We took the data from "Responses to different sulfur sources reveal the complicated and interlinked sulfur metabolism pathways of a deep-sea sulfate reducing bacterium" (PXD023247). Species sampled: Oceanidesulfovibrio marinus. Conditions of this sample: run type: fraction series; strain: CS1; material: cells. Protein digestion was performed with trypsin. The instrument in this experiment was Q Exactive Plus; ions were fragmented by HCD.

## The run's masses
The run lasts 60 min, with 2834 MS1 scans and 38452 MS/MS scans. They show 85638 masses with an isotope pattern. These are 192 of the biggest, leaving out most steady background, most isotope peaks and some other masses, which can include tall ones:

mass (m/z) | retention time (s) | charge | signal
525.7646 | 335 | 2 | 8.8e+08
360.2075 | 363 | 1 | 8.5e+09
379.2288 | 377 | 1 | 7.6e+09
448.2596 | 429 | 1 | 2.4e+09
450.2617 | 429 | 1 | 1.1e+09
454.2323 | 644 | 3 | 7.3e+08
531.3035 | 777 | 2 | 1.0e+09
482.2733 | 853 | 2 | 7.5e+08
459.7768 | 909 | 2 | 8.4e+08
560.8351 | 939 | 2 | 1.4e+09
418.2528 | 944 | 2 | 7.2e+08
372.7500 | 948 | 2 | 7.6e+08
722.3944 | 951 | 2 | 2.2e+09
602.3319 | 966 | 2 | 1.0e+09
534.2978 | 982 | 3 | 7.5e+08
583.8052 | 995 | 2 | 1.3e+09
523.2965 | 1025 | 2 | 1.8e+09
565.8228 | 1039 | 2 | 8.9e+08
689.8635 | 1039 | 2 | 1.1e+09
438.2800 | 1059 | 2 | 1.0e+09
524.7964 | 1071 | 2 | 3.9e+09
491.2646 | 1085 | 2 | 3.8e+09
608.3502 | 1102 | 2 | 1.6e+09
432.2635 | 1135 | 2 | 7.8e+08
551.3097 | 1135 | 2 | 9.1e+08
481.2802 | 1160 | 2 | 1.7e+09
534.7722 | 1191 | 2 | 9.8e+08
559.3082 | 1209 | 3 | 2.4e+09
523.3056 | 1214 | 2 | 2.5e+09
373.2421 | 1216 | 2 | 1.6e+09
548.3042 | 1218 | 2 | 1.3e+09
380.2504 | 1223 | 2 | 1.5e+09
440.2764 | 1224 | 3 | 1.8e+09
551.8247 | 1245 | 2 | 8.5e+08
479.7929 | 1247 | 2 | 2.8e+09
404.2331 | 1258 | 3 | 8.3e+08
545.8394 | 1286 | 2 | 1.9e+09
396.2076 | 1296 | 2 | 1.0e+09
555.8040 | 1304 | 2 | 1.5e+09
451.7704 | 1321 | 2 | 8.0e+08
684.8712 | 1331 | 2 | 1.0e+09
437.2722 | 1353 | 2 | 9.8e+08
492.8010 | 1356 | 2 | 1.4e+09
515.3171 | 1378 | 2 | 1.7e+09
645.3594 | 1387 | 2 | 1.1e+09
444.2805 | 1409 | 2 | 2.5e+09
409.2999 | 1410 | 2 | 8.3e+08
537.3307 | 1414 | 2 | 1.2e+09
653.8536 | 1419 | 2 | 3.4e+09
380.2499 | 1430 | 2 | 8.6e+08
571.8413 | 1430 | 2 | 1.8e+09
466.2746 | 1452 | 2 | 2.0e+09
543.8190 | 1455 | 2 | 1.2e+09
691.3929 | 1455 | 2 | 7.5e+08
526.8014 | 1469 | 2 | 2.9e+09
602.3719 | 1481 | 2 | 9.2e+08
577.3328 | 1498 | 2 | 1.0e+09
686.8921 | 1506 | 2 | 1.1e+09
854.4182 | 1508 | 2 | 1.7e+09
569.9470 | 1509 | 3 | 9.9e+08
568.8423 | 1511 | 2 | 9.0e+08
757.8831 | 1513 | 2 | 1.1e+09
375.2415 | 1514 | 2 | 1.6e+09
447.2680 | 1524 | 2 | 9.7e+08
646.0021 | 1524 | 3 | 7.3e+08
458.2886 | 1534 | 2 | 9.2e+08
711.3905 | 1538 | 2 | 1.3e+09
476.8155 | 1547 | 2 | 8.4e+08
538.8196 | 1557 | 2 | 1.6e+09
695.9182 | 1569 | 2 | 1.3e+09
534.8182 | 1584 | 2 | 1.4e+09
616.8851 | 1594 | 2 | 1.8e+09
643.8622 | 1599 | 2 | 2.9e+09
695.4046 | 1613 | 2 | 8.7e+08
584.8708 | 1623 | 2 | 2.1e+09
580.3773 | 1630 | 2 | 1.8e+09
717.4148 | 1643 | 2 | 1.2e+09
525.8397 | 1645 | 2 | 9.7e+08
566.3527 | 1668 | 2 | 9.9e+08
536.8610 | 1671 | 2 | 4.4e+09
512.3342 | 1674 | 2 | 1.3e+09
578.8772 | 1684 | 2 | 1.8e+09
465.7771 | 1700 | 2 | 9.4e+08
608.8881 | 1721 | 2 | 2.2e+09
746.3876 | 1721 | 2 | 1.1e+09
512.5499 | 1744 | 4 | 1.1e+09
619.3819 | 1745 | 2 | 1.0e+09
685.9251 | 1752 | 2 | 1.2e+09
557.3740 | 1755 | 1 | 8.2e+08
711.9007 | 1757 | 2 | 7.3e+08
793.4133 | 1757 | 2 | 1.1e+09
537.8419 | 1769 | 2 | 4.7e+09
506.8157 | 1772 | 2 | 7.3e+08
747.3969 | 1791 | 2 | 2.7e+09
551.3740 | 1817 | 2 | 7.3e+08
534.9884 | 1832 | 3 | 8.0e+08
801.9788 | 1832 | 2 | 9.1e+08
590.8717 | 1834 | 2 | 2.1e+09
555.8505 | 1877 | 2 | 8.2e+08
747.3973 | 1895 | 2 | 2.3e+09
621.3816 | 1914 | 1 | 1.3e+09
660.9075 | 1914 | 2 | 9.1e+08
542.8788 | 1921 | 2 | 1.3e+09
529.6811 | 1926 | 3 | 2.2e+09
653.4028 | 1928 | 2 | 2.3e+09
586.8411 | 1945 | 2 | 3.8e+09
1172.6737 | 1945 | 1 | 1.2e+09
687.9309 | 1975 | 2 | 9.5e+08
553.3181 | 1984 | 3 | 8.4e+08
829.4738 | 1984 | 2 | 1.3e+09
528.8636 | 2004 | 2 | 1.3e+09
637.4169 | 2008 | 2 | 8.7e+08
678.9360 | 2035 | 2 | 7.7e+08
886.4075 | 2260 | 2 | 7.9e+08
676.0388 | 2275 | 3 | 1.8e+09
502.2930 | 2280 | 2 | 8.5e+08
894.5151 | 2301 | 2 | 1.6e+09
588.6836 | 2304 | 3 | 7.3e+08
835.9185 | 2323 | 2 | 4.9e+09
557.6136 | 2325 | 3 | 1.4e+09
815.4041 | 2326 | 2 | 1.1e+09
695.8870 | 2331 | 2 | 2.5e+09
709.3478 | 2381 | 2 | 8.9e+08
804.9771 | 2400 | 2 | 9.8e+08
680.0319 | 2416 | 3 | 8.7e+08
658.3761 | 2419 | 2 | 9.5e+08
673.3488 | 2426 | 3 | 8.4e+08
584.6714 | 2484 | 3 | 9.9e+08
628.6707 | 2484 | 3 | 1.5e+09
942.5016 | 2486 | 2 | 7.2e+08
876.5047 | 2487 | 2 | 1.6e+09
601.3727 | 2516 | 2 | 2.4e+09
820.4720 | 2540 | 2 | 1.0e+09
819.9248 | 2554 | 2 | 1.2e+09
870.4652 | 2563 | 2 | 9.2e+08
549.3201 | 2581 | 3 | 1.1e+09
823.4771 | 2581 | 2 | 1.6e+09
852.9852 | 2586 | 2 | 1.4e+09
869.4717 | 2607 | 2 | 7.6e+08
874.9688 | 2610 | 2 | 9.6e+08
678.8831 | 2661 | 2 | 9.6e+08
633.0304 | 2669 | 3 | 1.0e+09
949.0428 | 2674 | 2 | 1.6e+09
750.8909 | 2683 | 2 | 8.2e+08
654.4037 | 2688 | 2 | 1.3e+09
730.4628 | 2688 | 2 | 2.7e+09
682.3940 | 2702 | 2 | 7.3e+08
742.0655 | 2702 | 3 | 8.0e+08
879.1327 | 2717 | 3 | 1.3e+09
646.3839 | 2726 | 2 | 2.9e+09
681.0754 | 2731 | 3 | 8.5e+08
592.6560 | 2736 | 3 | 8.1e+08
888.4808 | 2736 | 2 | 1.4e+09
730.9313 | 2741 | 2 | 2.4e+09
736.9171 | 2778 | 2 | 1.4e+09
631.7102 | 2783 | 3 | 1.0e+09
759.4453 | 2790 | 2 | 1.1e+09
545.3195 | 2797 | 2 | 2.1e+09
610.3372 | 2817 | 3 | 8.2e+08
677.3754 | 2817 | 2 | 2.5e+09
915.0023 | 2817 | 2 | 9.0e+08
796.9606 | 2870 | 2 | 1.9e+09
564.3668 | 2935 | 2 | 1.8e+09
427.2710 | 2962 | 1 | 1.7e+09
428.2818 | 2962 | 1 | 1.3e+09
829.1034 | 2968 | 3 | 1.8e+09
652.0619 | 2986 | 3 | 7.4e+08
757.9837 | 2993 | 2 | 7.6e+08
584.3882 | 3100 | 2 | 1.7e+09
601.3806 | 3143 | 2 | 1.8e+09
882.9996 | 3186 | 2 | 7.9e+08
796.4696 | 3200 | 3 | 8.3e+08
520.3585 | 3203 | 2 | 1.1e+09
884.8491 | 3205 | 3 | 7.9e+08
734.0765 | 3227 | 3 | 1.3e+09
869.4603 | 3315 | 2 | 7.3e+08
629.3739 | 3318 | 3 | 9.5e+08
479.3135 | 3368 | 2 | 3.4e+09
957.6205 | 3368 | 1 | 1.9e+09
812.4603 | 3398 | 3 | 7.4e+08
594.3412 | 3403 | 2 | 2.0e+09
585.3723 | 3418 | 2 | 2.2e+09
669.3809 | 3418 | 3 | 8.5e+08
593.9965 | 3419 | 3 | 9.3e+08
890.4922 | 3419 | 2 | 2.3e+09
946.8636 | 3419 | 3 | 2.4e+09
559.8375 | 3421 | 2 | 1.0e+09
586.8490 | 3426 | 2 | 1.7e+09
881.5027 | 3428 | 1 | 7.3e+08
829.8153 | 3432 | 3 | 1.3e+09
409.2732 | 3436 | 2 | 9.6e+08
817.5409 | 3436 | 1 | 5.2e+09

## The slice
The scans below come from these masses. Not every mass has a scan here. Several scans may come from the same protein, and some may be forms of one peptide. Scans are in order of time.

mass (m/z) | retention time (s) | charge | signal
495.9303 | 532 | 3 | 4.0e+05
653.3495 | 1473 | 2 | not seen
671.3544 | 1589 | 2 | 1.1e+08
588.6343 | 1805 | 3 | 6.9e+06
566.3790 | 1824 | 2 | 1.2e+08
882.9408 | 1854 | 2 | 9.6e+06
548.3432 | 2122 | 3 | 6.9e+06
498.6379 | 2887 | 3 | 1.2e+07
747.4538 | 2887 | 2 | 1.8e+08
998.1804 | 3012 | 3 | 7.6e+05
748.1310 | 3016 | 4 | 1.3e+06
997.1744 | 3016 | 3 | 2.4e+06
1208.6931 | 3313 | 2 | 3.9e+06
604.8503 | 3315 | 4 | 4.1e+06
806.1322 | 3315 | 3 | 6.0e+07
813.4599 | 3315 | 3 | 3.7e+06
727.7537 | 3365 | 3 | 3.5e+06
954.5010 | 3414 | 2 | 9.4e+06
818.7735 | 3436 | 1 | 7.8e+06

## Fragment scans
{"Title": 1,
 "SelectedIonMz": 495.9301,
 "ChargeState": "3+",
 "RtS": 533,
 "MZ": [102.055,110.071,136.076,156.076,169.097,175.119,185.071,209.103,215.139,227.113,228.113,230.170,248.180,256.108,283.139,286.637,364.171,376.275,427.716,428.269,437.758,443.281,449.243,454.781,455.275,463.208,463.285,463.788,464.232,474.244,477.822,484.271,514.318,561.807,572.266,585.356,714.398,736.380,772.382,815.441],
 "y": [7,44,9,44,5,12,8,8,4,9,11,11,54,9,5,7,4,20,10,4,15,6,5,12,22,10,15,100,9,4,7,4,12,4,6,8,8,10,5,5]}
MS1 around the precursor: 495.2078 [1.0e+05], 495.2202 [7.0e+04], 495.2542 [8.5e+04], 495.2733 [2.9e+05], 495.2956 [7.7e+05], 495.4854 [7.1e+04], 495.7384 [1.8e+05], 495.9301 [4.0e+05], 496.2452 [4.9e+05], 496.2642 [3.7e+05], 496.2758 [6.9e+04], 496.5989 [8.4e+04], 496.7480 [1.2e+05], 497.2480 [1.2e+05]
Proposed sequence: [TMT6plex]-AAAAAETVHAHAH 99%
Identified fragments: 102.055 imm(E) | 110.071 imm(H) | 156.076 y1+ | 209.103 y2-H2O+ | 227.113 y2+ | 230.170 intact tag | 286.637 y5++ | 364.171 y3+ | 443.281 b3+ | 514.318 b4+ | 561.807 b10++ | 572.266 y5+ | 585.356 b5+ | 714.398 b6+ | 772.382 y7+ | 815.441 b7+

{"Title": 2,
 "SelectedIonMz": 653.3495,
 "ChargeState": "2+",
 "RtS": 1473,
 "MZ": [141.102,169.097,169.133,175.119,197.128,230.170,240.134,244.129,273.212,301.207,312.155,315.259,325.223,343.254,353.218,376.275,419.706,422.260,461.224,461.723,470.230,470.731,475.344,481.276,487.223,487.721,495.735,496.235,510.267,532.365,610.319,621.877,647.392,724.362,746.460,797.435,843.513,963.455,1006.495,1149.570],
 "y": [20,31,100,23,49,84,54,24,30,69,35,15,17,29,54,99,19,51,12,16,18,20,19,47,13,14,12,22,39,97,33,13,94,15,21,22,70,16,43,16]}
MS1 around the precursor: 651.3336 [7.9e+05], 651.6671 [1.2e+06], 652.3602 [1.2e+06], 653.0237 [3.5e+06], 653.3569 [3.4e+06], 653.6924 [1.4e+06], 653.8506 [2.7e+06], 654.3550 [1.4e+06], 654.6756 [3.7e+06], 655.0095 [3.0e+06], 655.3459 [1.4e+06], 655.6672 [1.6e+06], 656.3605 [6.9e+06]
Proposed sequence: no confident match

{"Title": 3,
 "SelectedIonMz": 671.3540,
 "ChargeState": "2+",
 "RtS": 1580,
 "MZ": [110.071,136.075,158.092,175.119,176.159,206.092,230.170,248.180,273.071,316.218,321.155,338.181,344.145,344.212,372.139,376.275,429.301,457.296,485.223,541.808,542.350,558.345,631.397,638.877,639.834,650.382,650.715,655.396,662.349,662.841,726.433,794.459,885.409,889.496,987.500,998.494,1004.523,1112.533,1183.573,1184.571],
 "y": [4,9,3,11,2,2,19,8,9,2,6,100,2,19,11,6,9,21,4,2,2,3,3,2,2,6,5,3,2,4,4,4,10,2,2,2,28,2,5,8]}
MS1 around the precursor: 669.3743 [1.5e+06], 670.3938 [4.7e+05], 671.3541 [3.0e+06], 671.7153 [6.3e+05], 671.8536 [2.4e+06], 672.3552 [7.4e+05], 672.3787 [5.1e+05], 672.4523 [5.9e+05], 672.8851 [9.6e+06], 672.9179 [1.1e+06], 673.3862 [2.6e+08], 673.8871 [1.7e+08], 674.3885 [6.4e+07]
Proposed sequence: [TMT6plex]-NLPTAYDYR 99%
Identified fragments: 136.075 imm(Y) | 158.092 y1-NH3+ | 175.119 y1+ | 230.170 intact tag | 316.218 a1+ | 321.155 y2-NH3+ | 338.181 y2+ | 344.212 b1+ | 429.301 a2+ | 457.296 b2+ | 655.396 b4+ | 662.349 p-H2O++ | 662.841 p-NH3++ | 726.433 b5+ | 885.409 y7+ | 889.496 b6+ | 987.500 b7-NH3+ | 998.494 y8+ | 1004.523 b7+

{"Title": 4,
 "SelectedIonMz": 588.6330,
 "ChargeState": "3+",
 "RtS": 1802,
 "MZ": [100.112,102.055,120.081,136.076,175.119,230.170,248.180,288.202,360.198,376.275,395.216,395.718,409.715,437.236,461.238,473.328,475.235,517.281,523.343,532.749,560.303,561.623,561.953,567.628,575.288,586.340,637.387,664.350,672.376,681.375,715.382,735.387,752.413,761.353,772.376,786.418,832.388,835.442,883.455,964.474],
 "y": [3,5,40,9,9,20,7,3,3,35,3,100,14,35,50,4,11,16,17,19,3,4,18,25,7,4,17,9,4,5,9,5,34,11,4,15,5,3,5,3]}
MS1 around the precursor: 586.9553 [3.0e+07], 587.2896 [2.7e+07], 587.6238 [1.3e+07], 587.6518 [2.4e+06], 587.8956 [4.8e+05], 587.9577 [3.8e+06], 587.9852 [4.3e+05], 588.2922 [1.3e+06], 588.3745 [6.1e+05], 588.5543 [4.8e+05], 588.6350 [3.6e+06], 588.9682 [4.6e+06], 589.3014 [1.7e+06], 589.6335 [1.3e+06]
Proposed sequence: [TMT6plex]-NLQEAFAGESQANR 90%
Identified fragments: 102.055 imm(E) | 120.081 imm(F) | 175.119 y1+ | 230.170 intact tag | 360.198 y3+ | 575.288 y5+ | 761.353 y7+ | 832.388 y8+

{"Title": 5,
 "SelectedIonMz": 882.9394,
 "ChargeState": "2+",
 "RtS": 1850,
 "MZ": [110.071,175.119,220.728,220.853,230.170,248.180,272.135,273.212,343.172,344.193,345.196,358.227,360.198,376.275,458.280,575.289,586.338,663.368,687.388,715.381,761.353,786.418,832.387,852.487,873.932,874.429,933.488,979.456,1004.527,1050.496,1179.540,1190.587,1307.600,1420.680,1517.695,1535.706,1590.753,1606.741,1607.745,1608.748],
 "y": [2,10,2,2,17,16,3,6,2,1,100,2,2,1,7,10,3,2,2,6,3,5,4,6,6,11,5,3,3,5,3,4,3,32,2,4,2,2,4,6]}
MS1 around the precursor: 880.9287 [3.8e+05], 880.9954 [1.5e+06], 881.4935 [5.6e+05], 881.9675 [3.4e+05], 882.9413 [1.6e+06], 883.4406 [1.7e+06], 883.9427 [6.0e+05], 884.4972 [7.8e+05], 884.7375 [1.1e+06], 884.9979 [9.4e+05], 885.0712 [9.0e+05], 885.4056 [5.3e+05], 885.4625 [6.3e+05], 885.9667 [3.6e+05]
Compared with scan 4, the neutral mass is about 0.99 Da heavier. Recurring here: scan 4's y1+, y3+, y5+, y7+ and y8+.
Proposed sequence: [TMT6plex]-N[Deamidated]LQEAFAGESQANR 99%
Identified fragments: 175.119 y1+ | 230.170 intact tag | 272.135 y2-NH3+ | 343.172 y3-NH3+ | 345.196 b1+ | 360.198 y3+ | 458.280 b2+ | 575.289 y5+ | 586.338 b3+ | 687.388 a4+ | 715.381 b4+ | 761.353 y7+ | 786.418 b5+ | 832.387 y8+ | 873.932 p-H2O++ | 874.429 p-NH3++ | 933.488 b6+ | 979.456 y9+ | 1004.527 b7+ | 1050.496 y10+ | 1179.540 y11+ | 1190.587 b9+ | 1307.600 y12+ | 1420.680 y13+ | 1590.753 b13+

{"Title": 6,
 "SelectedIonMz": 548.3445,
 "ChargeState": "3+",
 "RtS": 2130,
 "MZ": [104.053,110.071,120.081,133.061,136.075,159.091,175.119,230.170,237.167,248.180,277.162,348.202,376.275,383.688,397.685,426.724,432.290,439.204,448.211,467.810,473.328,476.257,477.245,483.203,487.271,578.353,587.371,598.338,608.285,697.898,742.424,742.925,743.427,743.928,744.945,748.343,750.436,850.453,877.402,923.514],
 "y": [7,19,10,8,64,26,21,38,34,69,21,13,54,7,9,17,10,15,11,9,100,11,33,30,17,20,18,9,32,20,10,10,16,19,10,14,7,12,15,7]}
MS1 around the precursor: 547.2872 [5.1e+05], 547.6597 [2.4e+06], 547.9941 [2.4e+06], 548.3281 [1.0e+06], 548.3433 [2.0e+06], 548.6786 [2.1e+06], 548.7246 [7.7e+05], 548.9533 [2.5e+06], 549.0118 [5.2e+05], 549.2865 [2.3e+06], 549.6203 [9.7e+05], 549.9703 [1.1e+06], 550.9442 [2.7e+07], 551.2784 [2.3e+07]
Proposed sequence: [TMT6plex]-K[TMT6plex]YLAFADK[TMT6plex] 90%
Identified fragments: 120.081 imm(F) | 136.075 imm(Y) | 230.170 intact tag | 376.275 y1+ | 432.290 b3++ | 467.810 b4++

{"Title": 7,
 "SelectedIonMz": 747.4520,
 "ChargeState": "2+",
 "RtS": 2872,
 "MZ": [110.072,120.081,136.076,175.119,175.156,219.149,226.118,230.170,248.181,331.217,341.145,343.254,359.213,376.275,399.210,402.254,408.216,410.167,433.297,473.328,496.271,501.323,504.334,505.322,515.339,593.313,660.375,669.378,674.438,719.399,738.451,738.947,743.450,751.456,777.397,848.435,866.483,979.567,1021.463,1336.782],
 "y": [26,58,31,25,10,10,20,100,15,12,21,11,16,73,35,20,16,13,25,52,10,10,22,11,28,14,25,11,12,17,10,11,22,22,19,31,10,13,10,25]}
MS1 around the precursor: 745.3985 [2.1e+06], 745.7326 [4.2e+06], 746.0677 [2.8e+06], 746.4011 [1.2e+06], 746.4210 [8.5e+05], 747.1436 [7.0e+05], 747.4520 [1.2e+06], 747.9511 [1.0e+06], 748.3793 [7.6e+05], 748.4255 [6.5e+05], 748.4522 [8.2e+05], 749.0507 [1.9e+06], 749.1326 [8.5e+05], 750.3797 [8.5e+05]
Proposed sequence: [TMT6plex]-TAIIDFVEK[TMT6plex] 99%
Identified fragments: 120.081 imm(F) | 230.170 intact tag | 331.217 b1+ | 376.275 y1+ | 402.254 b2+ | 505.322 y2+ | 515.339 b3+ | 738.451 p-H2O++ | 738.947 p-NH3++ | 743.450 b5+ | 751.456 y4+ | 866.483 y5+ | 979.567 y6+

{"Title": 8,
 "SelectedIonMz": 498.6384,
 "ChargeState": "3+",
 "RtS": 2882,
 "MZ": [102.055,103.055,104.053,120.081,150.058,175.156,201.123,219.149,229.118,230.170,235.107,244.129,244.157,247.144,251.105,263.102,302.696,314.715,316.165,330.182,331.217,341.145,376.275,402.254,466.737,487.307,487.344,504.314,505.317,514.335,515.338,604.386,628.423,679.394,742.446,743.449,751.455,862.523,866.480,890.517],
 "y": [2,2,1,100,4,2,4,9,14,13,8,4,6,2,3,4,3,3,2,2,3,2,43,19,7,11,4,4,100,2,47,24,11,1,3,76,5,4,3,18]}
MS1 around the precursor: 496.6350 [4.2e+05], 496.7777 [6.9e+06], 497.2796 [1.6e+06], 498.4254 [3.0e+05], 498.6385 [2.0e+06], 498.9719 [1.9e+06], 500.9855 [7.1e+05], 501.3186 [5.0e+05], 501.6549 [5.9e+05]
The same neutral mass as scan 7, at another charge and at about the same time. Shared peaks include scan 7's b1+, b2+, b3+, b5+, y1+, y2+, y4+ and y5+.
Proposed sequence: [TMT6plex]-TAIIDFVEK[TMT6plex] 99%
Identified fragments: 102.055 imm(E) | 120.081 imm(F) | 201.123 int. ID-CO | 219.149 int. FV-CO | 229.118 int. ID | 230.170 intact tag | 235.107 int. DF-CO | 244.157 y2-H2O++ | 247.144 int. FV | 263.102 int. DF | 302.696 y3++ | 331.217 b1+ | 376.275 y1+ | 402.254 b2+ | 487.307 y2-H2O+ | 487.344 a3+ | 505.317 y2+ | 515.338 b3+ | 604.386 y3+ | 628.423 b4+ | 743.449 b5+ | 751.455 y4+ | 862.523 a6+ | 866.480 y5+ | 890.517 b6+

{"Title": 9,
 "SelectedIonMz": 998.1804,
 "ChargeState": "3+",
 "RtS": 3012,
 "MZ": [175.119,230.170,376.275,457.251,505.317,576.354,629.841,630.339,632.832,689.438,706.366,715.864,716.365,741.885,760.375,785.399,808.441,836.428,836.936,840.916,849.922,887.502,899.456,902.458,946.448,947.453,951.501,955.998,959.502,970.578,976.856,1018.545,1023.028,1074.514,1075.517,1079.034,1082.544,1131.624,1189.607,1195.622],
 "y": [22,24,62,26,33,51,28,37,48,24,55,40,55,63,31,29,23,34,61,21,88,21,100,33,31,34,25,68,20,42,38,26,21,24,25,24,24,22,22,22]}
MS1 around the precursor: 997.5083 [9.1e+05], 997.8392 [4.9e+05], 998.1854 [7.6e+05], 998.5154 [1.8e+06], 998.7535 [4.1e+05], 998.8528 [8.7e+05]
Proposed sequence: [TMT6plex]-RPIAAFGNSDGDLQMLQWTMAGPGAR at M+3 80%; alternatively [TMT6plex]-RPIAAFGNSDGDLQ[Deamidated]MLQWTMAGPGAR at M+2 5%
Either deamidation, or the instrument picked a heavier isotope.
Identified fragments (top candidate): 175.119 y1+ | 230.170 intact tag | 457.251 y5+ | 629.841 b10++ | 630.339 b10++ 13C | 715.864 b12++ | 716.365 b12++ 13C | 760.375 y8+ | 836.428 b14++ | 836.936 b14++ 13C | 946.448 y9+ | 947.453 y9+ 13C | 1074.514 y10+ | 1075.517 y10+ 13C

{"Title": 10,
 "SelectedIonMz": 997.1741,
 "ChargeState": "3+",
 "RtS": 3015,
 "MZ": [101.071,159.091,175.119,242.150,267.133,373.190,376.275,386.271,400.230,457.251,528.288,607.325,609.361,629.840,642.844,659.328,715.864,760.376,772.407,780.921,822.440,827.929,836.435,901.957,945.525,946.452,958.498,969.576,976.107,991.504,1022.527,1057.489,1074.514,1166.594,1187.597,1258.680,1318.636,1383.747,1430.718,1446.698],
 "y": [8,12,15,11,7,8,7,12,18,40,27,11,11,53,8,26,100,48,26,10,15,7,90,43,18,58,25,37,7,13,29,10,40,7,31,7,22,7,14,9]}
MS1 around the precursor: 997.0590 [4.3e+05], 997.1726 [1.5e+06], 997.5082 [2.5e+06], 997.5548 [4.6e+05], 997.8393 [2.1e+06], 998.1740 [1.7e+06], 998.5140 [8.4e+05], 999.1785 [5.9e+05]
Proposed sequence: [TMT6plex]-RPIAAFGNSDGDLQMLQWTMAGPGAR 99%
Identified fragments: 101.071 imm(Q) | 159.091 imm(W) | 175.119 y1+ | 242.150 int. LQ | 373.190 int. LQM | 386.271 b1+ | 400.230 y4+ | 457.251 y5+ | 528.288 y6+ | 629.840 b10++ | 659.328 y7+ | 715.864 b12++ | 760.376 y8+ | 772.407 b13++ | 827.929 b14-NH3++ | 836.435 b14++ | 901.957 b15++ | 946.452 y9+ | 958.498 b16++ | 1022.527 b17++ | 1057.489 y10-NH3+ | 1074.514 y10+ | 1187.597 y11+ | 1258.680 b10+ | 1318.636 y12+ | 1430.718 b12+ | 1446.698 y13+

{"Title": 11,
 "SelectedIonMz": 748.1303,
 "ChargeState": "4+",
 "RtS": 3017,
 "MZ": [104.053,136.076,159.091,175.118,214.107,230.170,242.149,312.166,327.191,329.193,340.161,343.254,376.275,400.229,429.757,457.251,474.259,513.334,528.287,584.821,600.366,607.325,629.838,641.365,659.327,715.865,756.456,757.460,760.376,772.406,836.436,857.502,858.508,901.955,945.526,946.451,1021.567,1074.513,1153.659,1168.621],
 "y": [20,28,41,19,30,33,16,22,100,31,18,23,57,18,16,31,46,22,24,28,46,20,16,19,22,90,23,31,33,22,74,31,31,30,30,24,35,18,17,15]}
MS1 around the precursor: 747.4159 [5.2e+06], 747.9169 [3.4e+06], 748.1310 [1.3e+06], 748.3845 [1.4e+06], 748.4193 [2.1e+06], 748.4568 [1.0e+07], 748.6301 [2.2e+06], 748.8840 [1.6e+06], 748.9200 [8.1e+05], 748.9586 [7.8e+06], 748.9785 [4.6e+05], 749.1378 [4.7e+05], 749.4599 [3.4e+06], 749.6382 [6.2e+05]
Same neutral mass as scan 10, at another charge and at about the same time. The peaks in common include scan 10's y1+, y4+, y5+, y6+, y7+, y8+, y9+ and y10+.
Proposed sequence: [TMT6plex]-RPIAAFGNSDGDLQMLQWTMAGPGAR 99%
Identified fragments: 104.053 imm(M) | 159.091 imm(W) | 175.118 y1+ | 230.170 intact tag | 400.229 y4+ | 457.251 y5+ | 528.287 y6+ | 629.838 b10++ | 659.327 y7+ | 715.865 b12++ | 760.376 y8+ | 772.406 b13++ | 836.436 b14++ | 901.955 b15++ | 946.451 y9+ | 1074.513 y10+

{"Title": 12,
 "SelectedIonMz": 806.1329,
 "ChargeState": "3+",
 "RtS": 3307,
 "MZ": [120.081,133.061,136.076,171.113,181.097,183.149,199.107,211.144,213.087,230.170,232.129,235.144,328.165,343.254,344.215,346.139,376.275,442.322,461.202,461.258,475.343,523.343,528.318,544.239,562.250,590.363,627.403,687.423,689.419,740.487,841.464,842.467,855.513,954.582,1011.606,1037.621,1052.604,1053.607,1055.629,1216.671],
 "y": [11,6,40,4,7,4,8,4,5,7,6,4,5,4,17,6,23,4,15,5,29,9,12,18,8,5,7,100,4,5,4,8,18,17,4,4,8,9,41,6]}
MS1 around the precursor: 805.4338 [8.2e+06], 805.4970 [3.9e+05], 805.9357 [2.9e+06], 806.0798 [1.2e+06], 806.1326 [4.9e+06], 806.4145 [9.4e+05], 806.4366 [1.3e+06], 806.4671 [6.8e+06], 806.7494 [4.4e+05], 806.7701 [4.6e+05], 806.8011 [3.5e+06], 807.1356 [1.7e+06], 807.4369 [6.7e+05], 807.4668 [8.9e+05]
Proposed sequence: [TMT6plex]-LVGQLDVTPTFDTIPDVK[TMT6plex] 99%
Identified fragments: 120.081 imm(F) | 171.113 int. TP-CO | 181.097 int. TP-H2O | 183.149 int. IP-CO | 199.107 int. TP | 211.144 int. IP | 213.087 int. PD | 230.170 intact tag | 343.254 b1+ | 344.215 y4++ | 376.275 y1+ | 442.322 b2+ | 461.202 int. PTFD | 475.343 y2+ | 562.250 int. PTFDT | 627.403 b4+ | 687.423 y4+ | 740.487 b5+ | 855.513 b6+ | 954.582 b7+ | 1037.621 b8-H2O+ | 1055.629 b8+

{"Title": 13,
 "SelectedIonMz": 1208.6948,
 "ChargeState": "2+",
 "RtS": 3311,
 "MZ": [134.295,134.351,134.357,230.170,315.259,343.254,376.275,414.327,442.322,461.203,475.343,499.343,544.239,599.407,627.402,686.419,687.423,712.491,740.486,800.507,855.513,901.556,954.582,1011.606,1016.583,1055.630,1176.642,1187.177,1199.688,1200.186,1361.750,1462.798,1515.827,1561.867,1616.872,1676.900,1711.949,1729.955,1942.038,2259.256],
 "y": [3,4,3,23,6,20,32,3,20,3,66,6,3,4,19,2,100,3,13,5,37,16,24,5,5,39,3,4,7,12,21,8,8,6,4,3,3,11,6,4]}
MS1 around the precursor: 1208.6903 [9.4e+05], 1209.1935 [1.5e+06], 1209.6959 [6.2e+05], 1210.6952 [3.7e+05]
The same neutral mass as scan 12, at another charge and at about the same time. Shared peaks include scan 12's b4+, b5+, b6+, b7+, b8+, y1+, y2+ and y4+.
Proposed sequence: [TMT6plex]-LVGQLDVTPTFDTIPDVK[TMT6plex] 99%
Identified fragments: 230.170 intact tag | 315.259 a1+ | 343.254 b1+ | 376.275 y1+ | 414.327 a2+ | 442.322 b2+ | 461.203 int. PTFD | 475.343 y2+ | 499.343 b3+ | 599.407 a4+ | 627.402 b4+ | 687.423 y4+ | 712.491 a5+ | 740.486 b5+ | 800.507 y5+ | 855.513 b6+ | 901.556 y6+ | 954.582 b7+ | 1016.583 y7+ | 1055.630 b8+ | 1199.688 p-H2O++ | 1200.186 p-NH3++ | 1361.750 y10+ | 1462.798 y11+ | 1515.827 b12+ | 1561.867 y12+ | 1616.872 b13+ | 1676.900 y13+ | 1711.949 b14-H2O+ | 1729.955 b14+ | 1942.038 b16+

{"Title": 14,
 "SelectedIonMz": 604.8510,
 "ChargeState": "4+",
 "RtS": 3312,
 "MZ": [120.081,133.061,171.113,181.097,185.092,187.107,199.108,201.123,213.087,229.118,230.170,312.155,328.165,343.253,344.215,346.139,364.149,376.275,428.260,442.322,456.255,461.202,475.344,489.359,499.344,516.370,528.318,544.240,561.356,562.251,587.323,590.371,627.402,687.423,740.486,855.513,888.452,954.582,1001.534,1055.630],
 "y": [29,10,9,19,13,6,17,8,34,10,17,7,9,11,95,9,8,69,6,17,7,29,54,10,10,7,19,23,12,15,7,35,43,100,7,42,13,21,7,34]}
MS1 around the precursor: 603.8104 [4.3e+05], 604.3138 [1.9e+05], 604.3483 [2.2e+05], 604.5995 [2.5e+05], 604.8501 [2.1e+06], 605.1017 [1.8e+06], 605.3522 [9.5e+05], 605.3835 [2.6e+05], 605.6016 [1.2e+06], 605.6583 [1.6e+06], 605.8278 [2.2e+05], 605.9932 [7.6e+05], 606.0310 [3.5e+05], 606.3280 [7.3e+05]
The same neutral mass as scan 13, in a different charge state and at about the same time. The peaks in common include that scan's b4+, b5+, b6+, b7+, b8+, y1+, y2+ and y4+.
Proposed sequence: [TMT6plex]-LVGQLDVTPTFDTIPDVK[TMT6plex] 99%
Identified fragments: 120.081 imm(F) | 171.113 int. TP-CO | 181.097 int. TP-H2O | 185.092 int. PD-CO | 199.108 int. TP | 201.123 int. VT | 213.087 int. PD | 229.118 int. LD | 230.170 intact tag | 312.155 int. PDV | 343.253 b1+ | 344.215 y4++ | 346.139 int. TFD-H2O | 364.149 int. TFD | 376.275 y1+ | 442.322 b2+ | 461.202 int. PTFD | 475.344 y2+ | 499.344 b3+ | 562.251 int. PTFDT | 590.371 y3+ | 627.402 b4+ | 687.423 y4+ | 740.486 b5+ | 855.513 b6+ | 954.582 b7+ | 1055.630 b8+

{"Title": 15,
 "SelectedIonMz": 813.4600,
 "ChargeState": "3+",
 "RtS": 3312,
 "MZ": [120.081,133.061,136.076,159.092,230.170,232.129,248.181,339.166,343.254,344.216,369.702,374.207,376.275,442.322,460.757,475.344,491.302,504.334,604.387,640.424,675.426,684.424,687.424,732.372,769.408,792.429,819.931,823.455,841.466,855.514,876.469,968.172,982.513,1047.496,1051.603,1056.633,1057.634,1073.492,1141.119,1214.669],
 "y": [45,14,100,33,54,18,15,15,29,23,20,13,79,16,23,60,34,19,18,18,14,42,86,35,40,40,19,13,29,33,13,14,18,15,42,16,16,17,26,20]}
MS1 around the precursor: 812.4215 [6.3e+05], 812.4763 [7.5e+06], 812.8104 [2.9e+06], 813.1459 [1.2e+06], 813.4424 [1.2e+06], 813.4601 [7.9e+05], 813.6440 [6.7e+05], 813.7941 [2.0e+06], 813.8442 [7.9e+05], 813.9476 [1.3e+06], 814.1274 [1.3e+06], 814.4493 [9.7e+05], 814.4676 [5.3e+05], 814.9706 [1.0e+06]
Proposed sequence: [TMT6plex]-LVGQLDVTPTFDTIPDVK[TMT6plex] with a sodium ion in place of a proton (+21.982 Da); the site is not settled 40%
Identified fragments: 120.081 imm(F) | 230.170 intact tag | 343.254 b1+ | 344.216 y4++ | 376.275 y1+ | 442.322 b2+ | 475.344 y2+ | 687.424 y4+ | 792.429 y12++ | 855.514 b6+

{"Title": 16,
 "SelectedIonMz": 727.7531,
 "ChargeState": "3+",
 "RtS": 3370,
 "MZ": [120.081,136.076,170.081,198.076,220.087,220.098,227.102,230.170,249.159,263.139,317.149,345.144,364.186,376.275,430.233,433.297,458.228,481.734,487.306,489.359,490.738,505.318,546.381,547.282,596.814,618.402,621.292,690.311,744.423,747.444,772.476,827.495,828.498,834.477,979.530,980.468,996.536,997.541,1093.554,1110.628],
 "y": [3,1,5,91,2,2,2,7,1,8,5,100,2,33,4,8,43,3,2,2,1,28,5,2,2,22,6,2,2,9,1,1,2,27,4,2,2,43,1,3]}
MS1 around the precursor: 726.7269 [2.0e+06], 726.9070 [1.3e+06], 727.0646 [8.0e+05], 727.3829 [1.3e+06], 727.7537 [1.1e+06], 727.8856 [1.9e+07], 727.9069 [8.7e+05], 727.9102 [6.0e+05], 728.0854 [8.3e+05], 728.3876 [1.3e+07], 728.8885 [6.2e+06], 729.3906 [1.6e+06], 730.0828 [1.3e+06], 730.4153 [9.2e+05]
Proposed sequence: [TMT6plex]-M[Oxidation]PYNATGLVELSLLGK[TMT6plex] at M+1 90%
Identified fragments: 136.076 imm(Y) | 230.170 intact tag | 376.275 y1+ | 433.297 y2+ | 546.381 y3+ | 980.468 b7+ | 1093.554 b8+

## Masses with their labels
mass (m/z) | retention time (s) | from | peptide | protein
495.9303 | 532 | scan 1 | [TMT6plex]-AAAAAETVHAHAH | Rubrerythrin family protein (A0A6P1ZDZ5)
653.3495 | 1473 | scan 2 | unknown | -
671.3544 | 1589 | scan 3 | [TMT6plex]-NLPTAYDYR | Aryl sulfotransferase (A0ABX6NJB9)
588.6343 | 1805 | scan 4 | [TMT6plex]-NLQEAFAGESQANR | Rubrerythrin family protein (A0A6P1ZDZ5)
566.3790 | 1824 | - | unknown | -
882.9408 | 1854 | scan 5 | [TMT6plex]-N[Deamidated]LQEAFAGESQANR | Rubrerythrin family protein (A0A6P1ZDZ5)
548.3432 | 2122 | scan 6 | [TMT6plex]-K[TMT6plex]YLAFADK[TMT6plex] | Rubrerythrin family protein (A0A6P1ZDZ5)
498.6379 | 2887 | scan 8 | [TMT6plex]-TAIIDFVEK[TMT6plex] | Haloacid dehalogenase-like hydrolase (A0A6P1ZM81)
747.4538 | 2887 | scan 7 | [TMT6plex]-TAIIDFVEK[TMT6plex] | Haloacid dehalogenase-like hydrolase (A0A6P1ZM81)
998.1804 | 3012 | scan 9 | [TMT6plex]-RPIAAFGNSDGDLQMLQWTMAGPGAR at M+3 (uncertain) | Haloacid dehalogenase-like hydrolase (A0A6P1ZM81)
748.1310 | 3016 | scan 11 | [TMT6plex]-RPIAAFGNSDGDLQMLQWTMAGPGAR | Haloacid dehalogenase-like hydrolase (A0A6P1ZM81)
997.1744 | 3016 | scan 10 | [TMT6plex]-RPIAAFGNSDGDLQMLQWTMAGPGAR | Haloacid dehalogenase-like hydrolase (A0A6P1ZM81)
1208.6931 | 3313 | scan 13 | [TMT6plex]-LVGQLDVTPTFDTIPDVK[TMT6plex] | Aryl sulfotransferase (A0ABX6NJB9)
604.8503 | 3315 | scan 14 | [TMT6plex]-LVGQLDVTPTFDTIPDVK[TMT6plex] | Aryl sulfotransferase (A0ABX6NJB9)
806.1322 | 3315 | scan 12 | [TMT6plex]-LVGQLDVTPTFDTIPDVK[TMT6plex] | Aryl sulfotransferase (A0ABX6NJB9)
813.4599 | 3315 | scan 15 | [TMT6plex]-LVGQLDVTPTFDTIPDVK[TMT6plex] + a sodium ion in place of a proton (+21.982 Da) (site open) (only a guess) | Aryl sulfotransferase (A0ABX6NJB9), if the peptide is right
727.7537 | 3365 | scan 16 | [TMT6plex]-M[Oxidation]PYNATGLVELSLLGK[TMT6plex] at M+1 | Aryl sulfotransferase (A0ABX6NJB9)
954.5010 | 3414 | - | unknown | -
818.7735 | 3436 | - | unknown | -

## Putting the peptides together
- Scans 1, 4, 5 and 6: 3 peptides of Rubrerythrin family protein (DQK91_17010, A0A6P1ZDZ5). These scans cover residues 7-28 and 43-55 of its 164 residues.
- Scans 3, 12, 13, 14 and 16: 3 peptides of Aryl sulfotransferase (E8L03_13135, A0ABX6NJB9). These scans cover residues 152-160, 193-208 and 506-523 of its 626 residues. Scan 15 may belong here too.
- Scans 7, 8, 9, 10 and 11: 2 peptides of Haloacid dehalogenase-like hydrolase (DQK91_02705, A0A6P1ZM81). These scans cover residues 37-45 and 250-275 of its 325 residues.